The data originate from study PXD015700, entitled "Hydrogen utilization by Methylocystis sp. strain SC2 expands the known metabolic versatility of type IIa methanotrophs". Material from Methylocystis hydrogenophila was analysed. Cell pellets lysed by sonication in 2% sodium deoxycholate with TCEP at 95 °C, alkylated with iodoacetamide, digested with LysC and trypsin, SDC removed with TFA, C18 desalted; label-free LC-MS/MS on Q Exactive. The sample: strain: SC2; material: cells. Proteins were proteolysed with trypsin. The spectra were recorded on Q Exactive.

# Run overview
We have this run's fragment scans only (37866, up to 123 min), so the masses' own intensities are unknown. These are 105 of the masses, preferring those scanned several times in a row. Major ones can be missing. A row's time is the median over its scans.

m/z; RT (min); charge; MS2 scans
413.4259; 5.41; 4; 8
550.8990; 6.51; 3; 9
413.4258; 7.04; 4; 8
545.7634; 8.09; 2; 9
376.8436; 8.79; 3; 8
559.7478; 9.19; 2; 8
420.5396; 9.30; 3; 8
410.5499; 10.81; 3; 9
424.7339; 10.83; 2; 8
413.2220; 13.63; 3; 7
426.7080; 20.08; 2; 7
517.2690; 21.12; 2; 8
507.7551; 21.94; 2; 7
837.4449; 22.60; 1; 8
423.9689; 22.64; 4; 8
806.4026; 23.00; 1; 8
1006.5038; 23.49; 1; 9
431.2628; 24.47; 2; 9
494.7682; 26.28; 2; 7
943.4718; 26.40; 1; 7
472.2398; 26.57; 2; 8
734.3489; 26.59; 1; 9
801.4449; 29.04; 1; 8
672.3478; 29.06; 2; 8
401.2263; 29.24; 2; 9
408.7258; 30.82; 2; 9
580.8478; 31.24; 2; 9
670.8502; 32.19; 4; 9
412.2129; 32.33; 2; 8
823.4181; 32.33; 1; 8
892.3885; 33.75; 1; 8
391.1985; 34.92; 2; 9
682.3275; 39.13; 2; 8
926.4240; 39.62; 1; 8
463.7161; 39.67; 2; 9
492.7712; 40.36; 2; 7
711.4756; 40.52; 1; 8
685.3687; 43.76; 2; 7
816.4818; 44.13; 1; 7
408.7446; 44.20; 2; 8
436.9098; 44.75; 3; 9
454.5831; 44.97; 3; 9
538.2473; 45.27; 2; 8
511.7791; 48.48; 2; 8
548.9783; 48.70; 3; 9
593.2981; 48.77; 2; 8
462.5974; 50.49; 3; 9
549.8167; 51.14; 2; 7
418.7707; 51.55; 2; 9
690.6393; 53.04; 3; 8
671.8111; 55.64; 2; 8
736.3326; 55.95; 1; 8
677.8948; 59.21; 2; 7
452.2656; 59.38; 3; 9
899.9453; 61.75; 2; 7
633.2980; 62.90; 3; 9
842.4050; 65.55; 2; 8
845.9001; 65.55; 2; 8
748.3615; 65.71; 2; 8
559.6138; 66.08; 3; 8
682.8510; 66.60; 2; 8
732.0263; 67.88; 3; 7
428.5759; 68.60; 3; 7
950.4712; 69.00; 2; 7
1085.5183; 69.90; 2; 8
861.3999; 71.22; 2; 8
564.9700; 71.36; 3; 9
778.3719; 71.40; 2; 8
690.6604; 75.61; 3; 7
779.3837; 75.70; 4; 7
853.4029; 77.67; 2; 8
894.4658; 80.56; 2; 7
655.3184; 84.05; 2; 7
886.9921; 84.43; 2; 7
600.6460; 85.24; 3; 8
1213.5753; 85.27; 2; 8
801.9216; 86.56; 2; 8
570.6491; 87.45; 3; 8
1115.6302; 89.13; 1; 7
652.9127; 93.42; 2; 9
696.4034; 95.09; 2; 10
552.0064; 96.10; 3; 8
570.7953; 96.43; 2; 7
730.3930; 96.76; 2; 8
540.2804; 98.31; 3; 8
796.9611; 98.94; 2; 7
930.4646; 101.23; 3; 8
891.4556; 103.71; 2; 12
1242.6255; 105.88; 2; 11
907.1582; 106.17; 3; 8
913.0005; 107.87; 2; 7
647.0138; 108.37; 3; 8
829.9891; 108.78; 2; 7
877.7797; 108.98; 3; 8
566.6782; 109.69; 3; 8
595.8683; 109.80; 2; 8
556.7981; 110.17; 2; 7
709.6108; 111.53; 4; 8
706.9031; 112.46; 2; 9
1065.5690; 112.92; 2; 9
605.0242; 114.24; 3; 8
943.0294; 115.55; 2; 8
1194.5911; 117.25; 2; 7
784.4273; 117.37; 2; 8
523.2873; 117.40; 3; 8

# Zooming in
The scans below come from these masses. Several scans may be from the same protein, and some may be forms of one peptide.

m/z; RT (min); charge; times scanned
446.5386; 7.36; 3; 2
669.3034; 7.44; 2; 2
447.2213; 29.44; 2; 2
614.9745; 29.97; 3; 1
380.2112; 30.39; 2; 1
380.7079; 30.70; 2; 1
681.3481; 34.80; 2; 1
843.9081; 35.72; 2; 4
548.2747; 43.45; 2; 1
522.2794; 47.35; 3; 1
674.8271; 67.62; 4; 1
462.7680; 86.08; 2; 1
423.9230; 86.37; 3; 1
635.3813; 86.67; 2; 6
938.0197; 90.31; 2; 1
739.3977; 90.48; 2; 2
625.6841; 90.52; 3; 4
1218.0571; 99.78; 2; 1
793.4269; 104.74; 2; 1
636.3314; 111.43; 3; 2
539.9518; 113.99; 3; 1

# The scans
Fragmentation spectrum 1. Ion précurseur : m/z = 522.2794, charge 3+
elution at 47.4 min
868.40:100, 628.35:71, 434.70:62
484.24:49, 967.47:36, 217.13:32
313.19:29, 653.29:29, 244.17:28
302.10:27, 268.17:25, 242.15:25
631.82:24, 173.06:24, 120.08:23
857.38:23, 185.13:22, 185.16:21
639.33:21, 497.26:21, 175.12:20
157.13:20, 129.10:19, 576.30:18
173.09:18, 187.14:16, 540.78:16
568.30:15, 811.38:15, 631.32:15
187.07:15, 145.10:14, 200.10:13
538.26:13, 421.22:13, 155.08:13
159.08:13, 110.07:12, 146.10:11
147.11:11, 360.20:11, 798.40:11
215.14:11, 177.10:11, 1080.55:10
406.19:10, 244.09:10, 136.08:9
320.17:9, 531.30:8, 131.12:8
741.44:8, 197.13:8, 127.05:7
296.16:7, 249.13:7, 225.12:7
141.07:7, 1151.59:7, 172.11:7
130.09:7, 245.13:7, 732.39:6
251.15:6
Ion assignments: 110.07 (immonium H) | 145.10 (a2) | 155.08 (b2-H2O) | 157.13 (int(AL-CO)) | 159.08 (int(DA-CO)) | 172.11 (int(QA-CO)) | 173.06 (int(GD)) | 173.09 (b2) | 175.12 (y1) | 185.13 (int(AL)) | 187.07 (int(DA)) | 187.14 (int(TI-CO)) | 197.13 (int(TI-H2O)) | 200.10 (int(QA)) | 215.14 (int(TI)) | 242.15 (int(IQ)) | 244.09 (int(GDA)) | 249.13 (y4 2+) | 268.17 (b3-H2O) | 313.19 (int(IQA)) | 320.17 (y6 2+) | 360.20 (y3) | 406.19 (y8 2+) | 434.70 (y9 2+) | 484.24 (y10 2+) | 497.26 (y4) | 540.78 (y11 2+) | 568.30 (y5) | 576.30 (y12 2+) | 631.32 (y13-H2O 2+) | 631.82 (y13-NH3 2+) | 639.33 (y6) | 811.38 (y8) | 868.40 (y9) | 967.47 (y10) | 1080.55 (y11) | 1151.59 (y12)
Top hit: ATIQALVGGDAAHNAR [confident]

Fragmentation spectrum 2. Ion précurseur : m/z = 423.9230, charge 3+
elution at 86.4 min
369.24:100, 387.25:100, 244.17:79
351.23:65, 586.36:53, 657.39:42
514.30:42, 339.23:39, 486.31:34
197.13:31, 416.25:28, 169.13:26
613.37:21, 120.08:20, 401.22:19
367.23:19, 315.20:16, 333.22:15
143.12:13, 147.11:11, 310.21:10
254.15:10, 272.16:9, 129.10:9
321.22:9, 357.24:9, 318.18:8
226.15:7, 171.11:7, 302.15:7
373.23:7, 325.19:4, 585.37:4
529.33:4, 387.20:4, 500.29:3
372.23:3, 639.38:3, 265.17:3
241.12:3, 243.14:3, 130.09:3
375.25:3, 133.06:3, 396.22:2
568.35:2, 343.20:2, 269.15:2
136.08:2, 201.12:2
Ion assignments: 120.08 (immonium F) | 129.10 (y1-H2O) | 130.09 (y1-NH3) | 143.12 (int(IG-CO)) | 147.11 (y1) | 169.13 (a2) | 171.11 (int(IG)) | 197.13 (b2) | 226.15 (y2-H2O) | 244.17 (y2) | 254.15 (int(GLT-H2O)) | 265.17 (y5 2+) | 272.16 (int(GLT)) | 310.21 (b3) | 315.20 (y3) | 318.18 (int(IGF)) | 343.20 (int(AGLT)) | 367.23 (b4) | 416.25 (y4) | 486.31 (a5) | 514.30 (b5) | 529.33 (y5) | 568.35 (y6-H2O) | 585.37 (a6) | 586.36 (y6) | 613.37 (b6) | 639.38 (y7-H2O) | 657.39 (y7)
Top hit: PVIGFVAGLTAPK [confident]

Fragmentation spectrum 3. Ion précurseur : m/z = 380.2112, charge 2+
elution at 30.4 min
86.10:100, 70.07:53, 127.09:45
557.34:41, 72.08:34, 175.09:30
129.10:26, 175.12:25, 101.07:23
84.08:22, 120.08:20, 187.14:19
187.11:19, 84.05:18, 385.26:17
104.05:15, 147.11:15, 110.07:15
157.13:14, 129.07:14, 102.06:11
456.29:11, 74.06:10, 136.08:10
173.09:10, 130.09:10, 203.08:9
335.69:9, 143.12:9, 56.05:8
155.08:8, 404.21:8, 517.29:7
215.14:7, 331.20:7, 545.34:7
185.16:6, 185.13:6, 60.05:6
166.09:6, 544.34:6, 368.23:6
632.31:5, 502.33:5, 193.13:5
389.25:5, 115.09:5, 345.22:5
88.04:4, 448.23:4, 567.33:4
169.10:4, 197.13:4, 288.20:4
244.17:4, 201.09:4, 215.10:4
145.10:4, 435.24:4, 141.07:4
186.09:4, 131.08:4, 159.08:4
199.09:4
Ion assignments: 70.07 (immonium P) | 74.06 (immonium T) | 86.10 (immonium L/I) | 104.05 (immonium M) | 175.09 (a2) | 175.12 (y1) | 203.08 (b2) | 288.20 (y2) | 335.69 (y6-H2O 2+) | 368.23 (y3-NH3) | 385.26 (y3) | 456.29 (y4) | 557.34 (y5)
Top hit: AMTAPLR [confident]

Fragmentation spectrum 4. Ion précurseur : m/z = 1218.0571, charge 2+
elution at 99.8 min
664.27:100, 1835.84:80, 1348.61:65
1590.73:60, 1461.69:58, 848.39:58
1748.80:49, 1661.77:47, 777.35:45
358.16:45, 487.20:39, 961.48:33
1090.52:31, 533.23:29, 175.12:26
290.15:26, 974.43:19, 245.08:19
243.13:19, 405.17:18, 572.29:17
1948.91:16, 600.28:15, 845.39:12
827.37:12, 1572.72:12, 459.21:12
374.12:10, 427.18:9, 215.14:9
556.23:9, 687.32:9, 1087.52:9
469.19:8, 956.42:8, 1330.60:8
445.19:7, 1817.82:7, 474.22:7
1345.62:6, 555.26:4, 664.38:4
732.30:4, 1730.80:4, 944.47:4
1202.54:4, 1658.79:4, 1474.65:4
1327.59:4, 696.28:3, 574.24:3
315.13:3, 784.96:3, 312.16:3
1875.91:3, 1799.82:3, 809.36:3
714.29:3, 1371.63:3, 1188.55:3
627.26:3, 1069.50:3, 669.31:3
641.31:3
Ion assignments: -
Top hit: unknown

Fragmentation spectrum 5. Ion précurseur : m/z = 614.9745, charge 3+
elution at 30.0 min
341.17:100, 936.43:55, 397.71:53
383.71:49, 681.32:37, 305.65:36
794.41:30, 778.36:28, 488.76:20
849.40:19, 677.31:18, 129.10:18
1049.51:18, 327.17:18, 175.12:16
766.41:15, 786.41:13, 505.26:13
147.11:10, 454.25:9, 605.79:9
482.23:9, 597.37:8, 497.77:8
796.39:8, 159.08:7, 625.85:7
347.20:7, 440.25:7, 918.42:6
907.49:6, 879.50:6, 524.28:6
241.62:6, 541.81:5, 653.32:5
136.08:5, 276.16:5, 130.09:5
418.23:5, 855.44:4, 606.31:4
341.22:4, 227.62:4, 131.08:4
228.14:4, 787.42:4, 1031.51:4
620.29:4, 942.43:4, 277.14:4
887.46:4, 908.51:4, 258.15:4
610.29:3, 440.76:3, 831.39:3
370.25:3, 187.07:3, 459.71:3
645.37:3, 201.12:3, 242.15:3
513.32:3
Ion assignments: 129.10 (y1-H2O) | 130.09 (y1-NH3) | 131.08 (int(SA-CO)) | 147.11 (y1) | 159.08 (int(SA)) | 201.12 (int(IS)) | 241.62 (b4 2+) | 242.15 (int(GAI)) | 258.15 (y2-H2O) | 276.16 (y2) | 277.14 (b5 2+) | 305.65 (b6 2+) | 341.17 (b7 2+) | 347.20 (y3) | 397.71 (b8 2+) | 418.23 (y4) | 454.25 (b9 2+) | 459.71 (y10-H2O 2+) | 482.23 (b4) | 488.76 (b10-H2O 2+) | 497.77 (b10 2+) | 505.26 (y5) | 524.28 (b11-H2O 2+) | 610.29 (b6) | 620.29 (y6) | 677.31 (y7) | 681.32 (b7) | 766.41 (a8) | 778.36 (y8) | 794.41 (b8) | 831.39 (y9-H2O) | 849.40 (y9) | 879.50 (a9) | 907.49 (b9) | 918.42 (y10-H2O) | 936.43 (y10) | 1049.51 (y11)
Top hit: RMGHAGAIISATGDSAAEK [confident]

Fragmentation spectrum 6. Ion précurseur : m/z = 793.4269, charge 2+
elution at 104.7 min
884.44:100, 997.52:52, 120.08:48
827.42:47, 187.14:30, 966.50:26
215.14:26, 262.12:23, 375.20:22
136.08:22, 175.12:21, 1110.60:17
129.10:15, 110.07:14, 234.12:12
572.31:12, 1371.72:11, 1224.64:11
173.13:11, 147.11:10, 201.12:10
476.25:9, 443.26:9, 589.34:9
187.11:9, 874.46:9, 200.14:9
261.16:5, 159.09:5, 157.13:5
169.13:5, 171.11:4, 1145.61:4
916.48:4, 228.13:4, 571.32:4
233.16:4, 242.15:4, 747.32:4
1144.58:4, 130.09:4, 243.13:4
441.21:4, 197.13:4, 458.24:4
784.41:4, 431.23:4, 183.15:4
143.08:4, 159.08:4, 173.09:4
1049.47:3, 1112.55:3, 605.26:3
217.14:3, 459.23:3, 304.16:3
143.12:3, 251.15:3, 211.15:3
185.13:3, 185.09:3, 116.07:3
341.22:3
Ion assignments: 120.08 (immonium F) | 143.12 (int(LG-CO)) | 171.11 (int(LG)) | 175.12 (y1) | 183.15 (int(PL-CO)) | 187.14 (a2) | 197.13 (b2-H2O) | 200.14 (int(NL-CO)) | 211.15 (int(PL)) | 215.14 (b2) | 228.13 (int(NL)) | 233.16 (int(IF-CO)) | 234.12 (int(FN-CO)) | 261.16 (int(IF)) | 262.12 (int(FN)) | 341.22 (int(NLL)) | 375.20 (int(IFN)) | 458.24 (b4-H2O) | 476.25 (b4) | 571.32 (b5-H2O) | 572.31 (b5-NH3) | 589.34 (b5) | 827.42 (y7) | 884.44 (y8) | 997.52 (y9) | 1110.60 (y10) | 1224.64 (y11) | 1371.72 (y12)
Top hit: TIFNLLGPLC[+57.0215]NPAR [confident]

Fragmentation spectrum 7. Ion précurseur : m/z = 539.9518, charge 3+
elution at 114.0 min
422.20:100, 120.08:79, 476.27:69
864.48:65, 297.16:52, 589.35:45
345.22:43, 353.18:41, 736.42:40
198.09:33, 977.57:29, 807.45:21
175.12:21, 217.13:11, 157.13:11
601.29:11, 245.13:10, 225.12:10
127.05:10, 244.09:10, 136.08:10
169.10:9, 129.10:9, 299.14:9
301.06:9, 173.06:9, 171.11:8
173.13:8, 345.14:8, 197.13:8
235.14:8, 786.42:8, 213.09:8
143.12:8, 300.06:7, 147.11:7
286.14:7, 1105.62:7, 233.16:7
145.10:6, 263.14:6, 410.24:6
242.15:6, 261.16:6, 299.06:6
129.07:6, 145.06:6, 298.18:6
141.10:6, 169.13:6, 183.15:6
Ion assignments: 120.08 (immonium F) | 129.07 (int(GA)) | 141.10 (int(PA-CO)) | 143.12 (int(LG-CO)) | 145.06 (a2) | 169.10 (int(PA)) | 171.11 (int(LG)) | 173.06 (b2) | 175.12 (y1) | 233.16 (int(FL-CO)) | 242.15 (int(QL)) | 244.09 (b3) | 261.16 (int(FL)) | 297.16 (int(PAQ)) | 345.14 (b4) | 345.22 (y3) | 410.24 (int(PAQL)) | 476.27 (y4) | 589.35 (y5) | 736.42 (y6) | 807.45 (y7) | 864.48 (y8) | 977.57 (y9) | 1105.62 (y10)
Top hit: GDATPAQLGAFLMGLR [confident]

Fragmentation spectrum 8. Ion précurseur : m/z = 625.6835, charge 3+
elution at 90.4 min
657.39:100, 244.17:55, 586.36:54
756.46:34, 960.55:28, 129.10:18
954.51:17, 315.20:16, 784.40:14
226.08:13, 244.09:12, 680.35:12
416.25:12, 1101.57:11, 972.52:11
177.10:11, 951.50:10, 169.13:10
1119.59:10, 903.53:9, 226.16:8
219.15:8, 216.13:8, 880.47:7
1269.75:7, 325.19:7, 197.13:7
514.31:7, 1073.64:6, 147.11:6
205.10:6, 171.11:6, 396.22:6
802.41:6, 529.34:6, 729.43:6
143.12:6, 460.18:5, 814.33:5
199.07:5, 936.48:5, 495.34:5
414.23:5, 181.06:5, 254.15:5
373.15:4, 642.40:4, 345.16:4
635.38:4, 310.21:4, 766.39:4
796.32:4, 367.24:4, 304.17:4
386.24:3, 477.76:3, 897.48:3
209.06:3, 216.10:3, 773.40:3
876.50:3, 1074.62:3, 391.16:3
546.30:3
Against scan 2, the neutral mass is about 605.28 Da heavier. Shared peaks include scan 2's y1, y2, y3, y4, y5, y6 and y7. Moved by the same mass: that scan's b2 to 802.41 (b7 here), b4 to 972.52 (b9 here), b5 to 1119.59 (b10 here).
Ion assignments: 129.10 (y1-H2O) | 143.12 (int(IG-CO)) | 147.11 (y1) | 169.13 (int(PV-CO)) | 171.11 (int(IG)) | 177.10 (int(GF-CO)) | 197.13 (int(PV)) | 205.10 (int(GF)) | 216.10 (a2) | 216.13 (int(SK)) | 226.08 (b2-H2O) | 226.16 (y2-H2O) | 244.09 (b2) | 244.17 (y2) | 304.17 (int(GFV)) | 310.21 (int(PVI)) | 315.20 (y3) | 367.24 (int(PVIG)) | 373.15 (b3-H2O) | 391.16 (b3) | 416.25 (y4) | 460.18 (b4-H2O) | 477.76 (b9-H2O 2+) | 514.31 (int(PVIGF)) | 529.34 (y5) | 586.36 (y6) | 635.38 (y13 2+) | 657.39 (y7) | 756.46 (y8) | 784.40 (b7-H2O) | 802.41 (b7) | 897.48 (b8-H2O) | 903.53 (y9) | 954.51 (b9-H2O) | 960.55 (y10) | 972.52 (b9) | 1073.64 (y11) | 1101.57 (b10-H2O) | 1119.59 (b10) | 1269.75 (y13)
Top hit: ENFSKPVIGFVAGLTAPK [confident]

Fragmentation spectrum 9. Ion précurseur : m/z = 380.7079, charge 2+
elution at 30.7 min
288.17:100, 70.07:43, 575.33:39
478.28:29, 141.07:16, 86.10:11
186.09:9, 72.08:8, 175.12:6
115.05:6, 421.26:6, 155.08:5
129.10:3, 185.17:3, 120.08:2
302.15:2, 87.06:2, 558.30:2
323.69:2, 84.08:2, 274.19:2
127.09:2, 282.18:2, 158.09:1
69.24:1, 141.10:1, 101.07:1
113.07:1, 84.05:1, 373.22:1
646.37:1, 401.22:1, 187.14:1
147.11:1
Ion assignments: 70.07 (immonium P) | 72.08 (immonium V) | 87.06 (a2) | 115.05 (b2) | 120.08 (immonium F) | 127.09 (int(PG-CO)) | 155.08 (int(PG)) | 158.09 (a3) | 175.12 (y1) | 186.09 (b3) | 274.19 (y2) | 288.17 (y5 2+) | 302.15 (int(PGF)) | 323.69 (y6 2+) | 401.22 (int(PGFV)) | 421.26 (y3) | 478.28 (y4) | 558.30 (y5-NH3) | 575.33 (y5) | 646.37 (y6)
Top hit: GGAPGFVR [likely]

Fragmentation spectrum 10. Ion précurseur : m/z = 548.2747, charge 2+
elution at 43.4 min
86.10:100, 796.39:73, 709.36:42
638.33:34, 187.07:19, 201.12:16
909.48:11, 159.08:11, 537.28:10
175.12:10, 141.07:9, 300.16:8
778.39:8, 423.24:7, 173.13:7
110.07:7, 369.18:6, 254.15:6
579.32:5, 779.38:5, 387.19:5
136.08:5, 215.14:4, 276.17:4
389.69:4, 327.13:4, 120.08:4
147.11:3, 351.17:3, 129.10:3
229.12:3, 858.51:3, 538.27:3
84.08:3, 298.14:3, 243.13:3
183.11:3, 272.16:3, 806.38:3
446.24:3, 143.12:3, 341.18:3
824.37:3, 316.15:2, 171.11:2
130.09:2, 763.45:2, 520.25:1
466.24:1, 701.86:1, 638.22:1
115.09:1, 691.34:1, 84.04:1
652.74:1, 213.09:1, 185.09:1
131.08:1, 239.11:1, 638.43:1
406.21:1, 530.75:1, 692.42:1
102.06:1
Ion assignments: -
Top hit: unidentified

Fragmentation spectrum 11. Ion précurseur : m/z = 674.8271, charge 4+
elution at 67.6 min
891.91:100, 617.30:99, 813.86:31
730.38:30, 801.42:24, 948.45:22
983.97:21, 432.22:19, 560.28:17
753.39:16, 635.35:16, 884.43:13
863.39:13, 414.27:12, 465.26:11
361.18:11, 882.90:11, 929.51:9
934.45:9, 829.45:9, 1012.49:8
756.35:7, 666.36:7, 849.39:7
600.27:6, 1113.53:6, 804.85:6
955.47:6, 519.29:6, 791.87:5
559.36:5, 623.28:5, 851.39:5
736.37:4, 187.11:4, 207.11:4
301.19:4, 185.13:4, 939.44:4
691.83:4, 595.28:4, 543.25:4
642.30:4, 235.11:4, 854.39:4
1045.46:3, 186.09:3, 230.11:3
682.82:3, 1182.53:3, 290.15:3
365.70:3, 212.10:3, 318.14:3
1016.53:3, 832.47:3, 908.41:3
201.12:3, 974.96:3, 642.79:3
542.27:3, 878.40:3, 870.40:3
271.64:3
Ion assignments: -
Top hit: no confident match
A peptide near this m/z would explain some peaks: FSTGAMSFGSISR (2+, m/z 674.32): 235.11 (b2) | 519.29 (y5) | 666.36 (y6) | 753.39 (y7) | 884.43 (y8) | 955.47 (y9) | 1012.49 (y10) | 1113.53 (y11)

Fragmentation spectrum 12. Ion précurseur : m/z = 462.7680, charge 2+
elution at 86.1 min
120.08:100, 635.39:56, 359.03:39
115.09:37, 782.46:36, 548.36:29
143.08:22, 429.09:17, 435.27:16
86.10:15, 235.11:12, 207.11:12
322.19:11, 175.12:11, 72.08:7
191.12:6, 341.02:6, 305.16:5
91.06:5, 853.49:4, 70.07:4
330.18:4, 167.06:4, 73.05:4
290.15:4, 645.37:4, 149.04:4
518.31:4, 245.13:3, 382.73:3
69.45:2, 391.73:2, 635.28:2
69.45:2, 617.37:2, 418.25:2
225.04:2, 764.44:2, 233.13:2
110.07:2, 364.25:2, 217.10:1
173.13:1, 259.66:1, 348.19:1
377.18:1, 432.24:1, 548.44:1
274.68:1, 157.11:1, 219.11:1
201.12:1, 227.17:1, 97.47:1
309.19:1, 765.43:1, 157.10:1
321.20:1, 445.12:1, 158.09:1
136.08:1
Ion assignments: 86.10 (immonium L/I) | 115.09 (a2) | 120.08 (immonium F) | 143.08 (b2) | 157.11 (y1-H2O) | 158.09 (y1-NH3) | 173.13 (int(SL-CO)) | 175.12 (y1) | 191.12 (int(AF-CO)) | 201.12 (int(SL)) | 207.11 (int(FS-CO)) | 217.10 (int(FS-H2O)) | 219.11 (int(AF)) | 227.17 (int(LI)) | 235.11 (int(FS)) | 274.68 (y4 2+) | 290.15 (b3) | 305.16 (y2-NH3) | 309.19 (y5-H2O 2+) | 322.19 (y2) | 330.18 (int(FSL-H2O)) | 348.19 (int(FSL)) | 377.18 (b4) | 382.73 (y6-H2O 2+) | 391.73 (y6 2+) | 418.25 (y3-NH3) | 435.27 (y3) | 548.36 (y4) | 617.37 (y5-H2O) | 635.39 (y5) | 764.44 (y6-H2O) | 765.43 (y6-NH3) | 782.46 (y6) | 853.49 (y7)
Top hit: AAFSLIFR [confident]

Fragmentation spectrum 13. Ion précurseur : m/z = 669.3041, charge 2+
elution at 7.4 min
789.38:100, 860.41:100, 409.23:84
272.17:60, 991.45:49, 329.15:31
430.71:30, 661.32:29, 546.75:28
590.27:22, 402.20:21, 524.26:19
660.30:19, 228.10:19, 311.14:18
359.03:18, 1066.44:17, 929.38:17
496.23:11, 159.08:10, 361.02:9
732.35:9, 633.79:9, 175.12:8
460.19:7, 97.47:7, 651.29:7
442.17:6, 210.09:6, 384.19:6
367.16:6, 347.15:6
Ion assignments: 159.08 (b2) | 175.12 (y1) | 228.10 (b3-H2O) | 272.17 (y2) | 329.15 (b4-H2O) | 347.15 (b4) | 409.23 (y3) | 430.71 (y8 2+) | 460.19 (b5-H2O) | 496.23 (y9 2+) | 524.26 (y4) | 546.75 (y10 2+) | 590.27 (y11 2+) | 633.79 (y12 2+) | 660.30 (p-H2O 2+) | 661.32 (y5) | 732.35 (y6) | 789.38 (y7) | 860.41 (y8) | 929.38 (b10) | 991.45 (y9) | 1066.44 (b11)
Top hit: ASSTMAGAHDHPR [confident]

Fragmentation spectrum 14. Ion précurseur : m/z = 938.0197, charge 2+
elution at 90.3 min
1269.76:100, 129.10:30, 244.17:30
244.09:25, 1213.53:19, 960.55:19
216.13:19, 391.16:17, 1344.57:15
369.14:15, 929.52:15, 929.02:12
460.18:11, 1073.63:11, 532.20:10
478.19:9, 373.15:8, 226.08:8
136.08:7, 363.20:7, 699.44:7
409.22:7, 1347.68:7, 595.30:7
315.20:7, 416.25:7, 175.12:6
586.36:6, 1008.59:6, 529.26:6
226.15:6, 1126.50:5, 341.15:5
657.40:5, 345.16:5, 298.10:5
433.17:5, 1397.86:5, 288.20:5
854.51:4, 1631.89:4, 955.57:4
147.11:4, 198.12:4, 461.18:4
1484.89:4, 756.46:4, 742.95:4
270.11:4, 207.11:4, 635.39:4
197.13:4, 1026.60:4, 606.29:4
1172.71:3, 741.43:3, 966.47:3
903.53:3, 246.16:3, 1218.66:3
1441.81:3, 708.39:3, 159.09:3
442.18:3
Same neutral mass as scan 8, at another charge and at about the same time. Recurring here: that scan's y6, y7, y8, y9, y10, y11, y13 and y13 2+.
Ion assignments: 129.10 (y1-H2O) | 147.11 (y1) | 197.13 (int(PV)) | 198.12 (int(SK-H2O)) | 216.13 (int(SK)) | 226.08 (b2-H2O) | 226.15 (y2-H2O) | 244.09 (b2) | 244.17 (y2) | 315.20 (y3) | 363.20 (int(FSK)) | 373.15 (b3-H2O) | 391.16 (b3) | 416.25 (y4) | 460.18 (b4-H2O) | 461.18 (b4-NH3) | 478.19 (b4) | 586.36 (y6) | 606.29 (b5) | 635.39 (y13 2+) | 657.40 (y7) | 699.44 (y14 2+) | 742.95 (y15 2+) | 756.46 (y8) | 903.53 (y9) | 929.02 (p-H2O 2+) | 929.52 (p-NH3 2+) | 960.55 (y10) | 1073.63 (y11) | 1172.71 (y12) | 1218.66 (b11) | 1269.76 (y13) | 1397.86 (y14) | 1441.81 (b14-H2O) | 1484.89 (y15) | 1631.89 (b16)
Top hit: ENFSKPVIGFVAGLTAPK [confident]

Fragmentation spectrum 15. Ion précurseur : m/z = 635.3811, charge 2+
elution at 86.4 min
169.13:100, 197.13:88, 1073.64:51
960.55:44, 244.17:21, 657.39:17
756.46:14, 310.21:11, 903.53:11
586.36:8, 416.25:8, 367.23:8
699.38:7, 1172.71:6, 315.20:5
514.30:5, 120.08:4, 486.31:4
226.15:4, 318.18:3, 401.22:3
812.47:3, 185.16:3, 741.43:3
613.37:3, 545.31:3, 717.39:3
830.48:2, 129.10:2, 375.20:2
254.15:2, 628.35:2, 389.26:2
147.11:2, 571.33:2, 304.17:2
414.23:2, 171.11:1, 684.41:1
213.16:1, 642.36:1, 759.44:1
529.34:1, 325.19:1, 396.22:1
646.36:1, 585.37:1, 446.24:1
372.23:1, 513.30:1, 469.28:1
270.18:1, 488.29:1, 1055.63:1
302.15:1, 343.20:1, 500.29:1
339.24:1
Same neutral mass as scan 2, in a different charge state and at about the same time. The peaks in common include that scan's b5, b6, y1, y2, y3, y4, y5 and y7.
Ion assignments: 120.08 (immonium F) | 129.10 (y1-H2O) | 147.11 (y1) | 169.13 (a2) | 171.11 (int(IG)) | 185.16 (int(VI-CO)) | 197.13 (b2) | 213.16 (int(VI)) | 226.15 (y2-H2O) | 244.17 (y2) | 270.18 (int(VIG)) | 304.17 (int(GFV)) | 310.21 (b3) | 315.20 (y3) | 318.18 (int(IGF)) | 339.24 (a4) | 343.20 (int(AGLT)) | 367.23 (b4) | 375.20 (int(GFVA)) | 416.25 (y4) | 486.31 (a5) | 514.30 (b5) | 529.34 (y5) | 613.37 (b6) | 657.39 (y7) | 684.41 (b7) | 741.43 (b8) | 756.46 (y8) | 903.53 (y9) | 960.55 (y10) | 1055.63 (y11-H2O) | 1073.64 (y11) | 1172.71 (y12)
Top hit: PVIGFVAGLTAPK [confident]

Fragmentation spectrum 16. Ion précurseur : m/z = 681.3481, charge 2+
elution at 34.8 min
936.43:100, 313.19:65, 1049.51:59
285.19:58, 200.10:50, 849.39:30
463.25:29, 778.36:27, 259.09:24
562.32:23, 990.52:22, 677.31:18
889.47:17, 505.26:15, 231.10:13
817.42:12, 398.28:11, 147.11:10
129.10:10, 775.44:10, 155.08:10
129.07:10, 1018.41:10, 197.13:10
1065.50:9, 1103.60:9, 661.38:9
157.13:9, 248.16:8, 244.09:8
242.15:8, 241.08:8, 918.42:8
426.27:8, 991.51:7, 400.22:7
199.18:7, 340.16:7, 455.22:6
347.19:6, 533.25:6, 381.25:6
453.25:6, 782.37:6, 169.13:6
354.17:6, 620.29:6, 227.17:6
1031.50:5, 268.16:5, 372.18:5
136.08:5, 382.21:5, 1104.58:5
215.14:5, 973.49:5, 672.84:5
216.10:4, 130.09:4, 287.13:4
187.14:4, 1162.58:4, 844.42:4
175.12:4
Against scan 5, this peptide measures about 481.22 Da lighter. Shared peaks include that scan's y3, y5, y6, y7, y8, y9, y10 and y11. Shifted by that mass: scan 5's b6 to 129.07 (b2 here), b7 to 200.10 (b3 here), b8 to 313.19 (b4 here), b9 to 426.27 (b5 here).
Ion assignments: 129.07 (b2) | 129.10 (y1-H2O) | 130.09 (y1-NH3) | 147.11 (y1) | 199.18 (int(II-CO)) | 200.10 (b3) | 227.17 (int(II)) | 242.15 (int(GAI)) | 285.19 (a4) | 313.19 (b4) | 347.19 (y3) | 398.28 (a5) | 400.22 (y4-H2O) | 426.27 (b5) | 505.26 (y5) | 620.29 (y6) | 672.84 (p-NH3 2+) | 677.31 (y7) | 778.36 (y8) | 849.39 (y9) | 918.42 (y10-H2O) | 936.43 (y10) | 1031.50 (y11-H2O) | 1049.51 (y11)
Top hit: AGAIISATGDSAAEK [confident]

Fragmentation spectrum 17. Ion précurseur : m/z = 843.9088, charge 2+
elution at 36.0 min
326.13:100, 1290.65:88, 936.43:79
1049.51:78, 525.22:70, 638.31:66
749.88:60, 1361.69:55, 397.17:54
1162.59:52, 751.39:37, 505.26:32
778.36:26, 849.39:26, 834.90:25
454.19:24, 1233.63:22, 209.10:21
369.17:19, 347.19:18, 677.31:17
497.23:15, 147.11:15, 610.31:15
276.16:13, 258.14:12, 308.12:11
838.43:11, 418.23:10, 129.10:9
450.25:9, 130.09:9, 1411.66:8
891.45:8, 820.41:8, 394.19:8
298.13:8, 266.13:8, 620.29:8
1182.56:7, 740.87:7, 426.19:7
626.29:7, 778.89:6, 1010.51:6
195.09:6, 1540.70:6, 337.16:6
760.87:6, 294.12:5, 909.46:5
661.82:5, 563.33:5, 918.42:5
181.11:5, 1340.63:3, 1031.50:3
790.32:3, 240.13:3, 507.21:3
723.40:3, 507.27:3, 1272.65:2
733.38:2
Relative to scan 5, this peptide measures about 156.10 Da lighter. Recurring here: scan 5's y4, y5, y6, y7, y8, y9, y10 and y11. Moved by the same mass: that scan's b4 to 326.13 (b3 here), b6 to 454.19 (b5 here), b7 to 525.22 (b6 here), b8 to 638.31 (b7 here), b9 to 751.39 (b8 here).
Ion assignments: 129.10 (y1-H2O) | 130.09 (y1-NH3) | 147.11 (y1) | 181.11 (int(HA-CO)) | 195.09 (int(GH)) | 209.10 (int(HA)) | 258.14 (y2-H2O) | 266.13 (int(GHA)) | 276.16 (y2) | 298.13 (a3) | 308.12 (b3-H2O) | 326.13 (b3) | 337.16 (int(HAGA)) | 347.19 (y3) | 369.17 (a4) | 397.17 (b4) | 418.23 (y4) | 426.19 (a5) | 454.19 (b5) | 497.23 (a6) | 505.26 (y5) | 525.22 (b6) | 610.31 (a7) | 620.29 (y6) | 626.29 (b14-H2O 2+) | 638.31 (b7) | 661.82 (b15-H2O 2+) | 677.31 (y7) | 723.40 (a8) | 733.38 (b8-H2O) | 740.87 (y16-H2O 2+) | 749.88 (y16 2+) | 751.39 (b8) | 778.36 (y8) | 820.41 (b9-H2O) | 834.90 (p-H2O 2+) | 838.43 (b9) | 849.39 (y9) | 891.45 (b10-H2O) | 909.46 (b10) | 918.42 (y10-H2O) | 936.43 (y10) | 1010.51 (b11) | 1031.50 (y11-H2O) | 1049.51 (y11) | 1162.59 (y12) | 1182.56 (b13) | 1233.63 (y13) | 1272.65 (y14-H2O) | 1290.65 (y14) | 1340.63 (b15) | 1361.69 (y15) | 1411.66 (b16) | 1540.70 (b17)
Top hit: MGHAGAIISATGDSAAEK [confident]

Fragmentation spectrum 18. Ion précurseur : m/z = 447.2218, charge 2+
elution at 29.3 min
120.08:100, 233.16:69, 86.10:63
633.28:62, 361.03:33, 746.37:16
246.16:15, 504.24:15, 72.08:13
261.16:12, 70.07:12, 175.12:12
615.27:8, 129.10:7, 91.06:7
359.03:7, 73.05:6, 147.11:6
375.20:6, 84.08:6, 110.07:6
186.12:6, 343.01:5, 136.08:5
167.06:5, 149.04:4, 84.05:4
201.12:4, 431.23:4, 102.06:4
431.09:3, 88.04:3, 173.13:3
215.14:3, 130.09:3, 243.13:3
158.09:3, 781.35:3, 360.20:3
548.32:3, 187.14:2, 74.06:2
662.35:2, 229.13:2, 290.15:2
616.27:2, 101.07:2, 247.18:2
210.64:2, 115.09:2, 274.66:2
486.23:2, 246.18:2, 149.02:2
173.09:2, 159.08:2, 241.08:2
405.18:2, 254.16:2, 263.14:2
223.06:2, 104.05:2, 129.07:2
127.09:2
Ion assignments: -
Top hit: no confident match

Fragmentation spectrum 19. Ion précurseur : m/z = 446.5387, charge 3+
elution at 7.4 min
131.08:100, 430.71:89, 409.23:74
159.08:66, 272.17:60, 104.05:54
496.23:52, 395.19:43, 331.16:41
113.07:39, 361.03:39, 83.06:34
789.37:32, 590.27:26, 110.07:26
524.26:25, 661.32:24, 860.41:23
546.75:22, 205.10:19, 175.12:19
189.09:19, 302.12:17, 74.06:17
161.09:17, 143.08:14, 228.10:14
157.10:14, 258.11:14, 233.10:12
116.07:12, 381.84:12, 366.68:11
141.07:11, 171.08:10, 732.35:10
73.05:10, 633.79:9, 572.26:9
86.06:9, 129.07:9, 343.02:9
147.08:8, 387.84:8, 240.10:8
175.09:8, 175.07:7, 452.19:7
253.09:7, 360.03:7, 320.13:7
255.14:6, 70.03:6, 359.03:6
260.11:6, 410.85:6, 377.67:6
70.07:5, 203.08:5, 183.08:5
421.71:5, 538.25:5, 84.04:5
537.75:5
Same neutral mass as scan 13, in a different charge state and at about the same time. The peaks in common include that scan's y6, y7, y8, y8 2+, y9 2+, y10 2+, y11 2+ and y12 2+.
Ion assignments: 70.07 (immonium P) | 74.06 (immonium T) | 104.05 (immonium M) | 110.07 (immonium H) | 129.07 (int(AG)) | 131.08 (a2) | 141.07 (b2-H2O) | 147.08 (int(SS-CO)) | 159.08 (b2) | 161.09 (int(ST-CO)) | 171.08 (int(ST-H2O)) | 175.07 (int(SS)) | 175.09 (int(MA-CO)) | 175.12 (y1) | 189.09 (int(ST)) | 203.08 (int(MA)) | 205.10 (int(TM-CO)) | 228.10 (b3-H2O) | 233.10 (int(TM)) | 253.09 (int(HD)) | 255.14 (y2-NH3) | 260.11 (int(MAG)) | 272.17 (y2) | 302.12 (int(STM-H2O)) | 320.13 (int(STM)) | 331.16 (y5 2+) | 366.68 (y6 2+) | 395.19 (y7 2+) | 409.23 (y3) | 421.71 (y8-H2O 2+) | 430.71 (y8 2+) | 496.23 (y9 2+) | 524.26 (y4) | 537.75 (y10-H2O 2+) | 538.25 (y10-H2O 2+ 13C) | 546.75 (y10 2+) | 590.27 (y11 2+) | 633.79 (y12 2+) | 661.32 (y5) | 732.35 (y6) | 789.37 (y7) | 860.41 (y8)
Top hit: ASSTMAGAHDHPR [confident]

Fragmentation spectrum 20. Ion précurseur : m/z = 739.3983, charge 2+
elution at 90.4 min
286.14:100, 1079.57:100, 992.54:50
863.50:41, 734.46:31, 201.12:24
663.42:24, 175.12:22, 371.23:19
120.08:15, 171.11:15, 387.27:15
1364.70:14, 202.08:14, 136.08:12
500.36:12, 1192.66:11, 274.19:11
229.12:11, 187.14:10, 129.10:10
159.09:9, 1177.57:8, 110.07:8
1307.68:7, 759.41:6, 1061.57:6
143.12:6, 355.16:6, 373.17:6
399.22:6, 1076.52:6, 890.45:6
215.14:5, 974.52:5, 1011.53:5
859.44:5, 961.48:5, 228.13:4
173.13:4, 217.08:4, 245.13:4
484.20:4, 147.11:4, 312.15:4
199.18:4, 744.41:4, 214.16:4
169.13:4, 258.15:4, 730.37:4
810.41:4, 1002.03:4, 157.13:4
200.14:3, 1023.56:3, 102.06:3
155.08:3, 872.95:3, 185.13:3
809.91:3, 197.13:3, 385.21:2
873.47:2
Ion assignments: -
Top hit: unassigned

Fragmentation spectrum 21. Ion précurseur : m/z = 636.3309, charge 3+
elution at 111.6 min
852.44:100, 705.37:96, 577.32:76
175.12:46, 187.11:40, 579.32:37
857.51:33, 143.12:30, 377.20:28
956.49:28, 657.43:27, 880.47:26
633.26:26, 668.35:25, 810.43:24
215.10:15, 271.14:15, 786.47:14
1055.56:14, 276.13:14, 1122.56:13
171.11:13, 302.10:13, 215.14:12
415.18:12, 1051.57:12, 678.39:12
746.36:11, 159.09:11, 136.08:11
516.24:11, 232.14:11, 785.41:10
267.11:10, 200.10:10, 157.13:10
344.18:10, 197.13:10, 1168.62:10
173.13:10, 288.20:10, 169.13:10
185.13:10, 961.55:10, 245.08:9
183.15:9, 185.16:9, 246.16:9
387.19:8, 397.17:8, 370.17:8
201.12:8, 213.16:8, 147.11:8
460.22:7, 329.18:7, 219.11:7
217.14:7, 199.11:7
Ion assignments: -
Top hit: none found

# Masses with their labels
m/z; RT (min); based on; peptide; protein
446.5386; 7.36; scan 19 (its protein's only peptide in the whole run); ASSTMAGAHDHPR; ctaD (rests on one peptide)
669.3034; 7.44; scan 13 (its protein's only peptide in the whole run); ASSTMAGAHDHPR; ctaD (rests on one peptide)
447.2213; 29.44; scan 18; unlabelled; -
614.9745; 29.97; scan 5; RMGHAGAIISATGDSAAEK; sucD
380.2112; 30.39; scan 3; AMTAPLR; Pyridoxamine 5'-phosphate oxidase (A0A9W6GYG5)
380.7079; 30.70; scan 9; GGAPGFVR (uncertain); -
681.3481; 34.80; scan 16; AGAIISATGDSAAEK; sucD
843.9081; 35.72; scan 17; MGHAGAIISATGDSAAEK; sucD
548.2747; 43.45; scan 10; unlabelled; -
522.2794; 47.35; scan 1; ATIQALVGGDAAHNAR; trpD
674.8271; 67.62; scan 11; unlabelled; -
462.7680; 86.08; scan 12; AAFSLIFR; trpD
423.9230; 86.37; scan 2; PVIGFVAGLTAPK; sucD
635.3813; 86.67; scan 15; PVIGFVAGLTAPK; sucD
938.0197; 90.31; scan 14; ENFSKPVIGFVAGLTAPK; sucD
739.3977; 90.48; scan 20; unlabelled; -
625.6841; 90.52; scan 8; ENFSKPVIGFVAGLTAPK; sucD
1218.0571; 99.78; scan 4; unlabelled; -
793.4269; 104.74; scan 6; TIFNLLGPLC[+57.0215]NPAR; trpD
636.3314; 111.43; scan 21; unlabelled; -
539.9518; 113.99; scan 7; GDATPAQLGAFLMGLR; trpD

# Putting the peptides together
- Scans 1, 6, 7 and 12: 4 peptides of Anthranilate phosphoribosyltransferase (trpD, A0A3G8M4G3, Methylocystis rosea). These scans cover residues 25-48, 175-188 and 260-275 of its 340 residues.
- Scans 2, 5, 8, 14, 15, 16 and 17: 5 peptides of Succinate--CoA ligase [ADP-forming] subunit alpha (sucD, A0A3G8M9D8, Methylocystis rosea). These scans cover residues 228-245 and 248-266 of its 295 residues.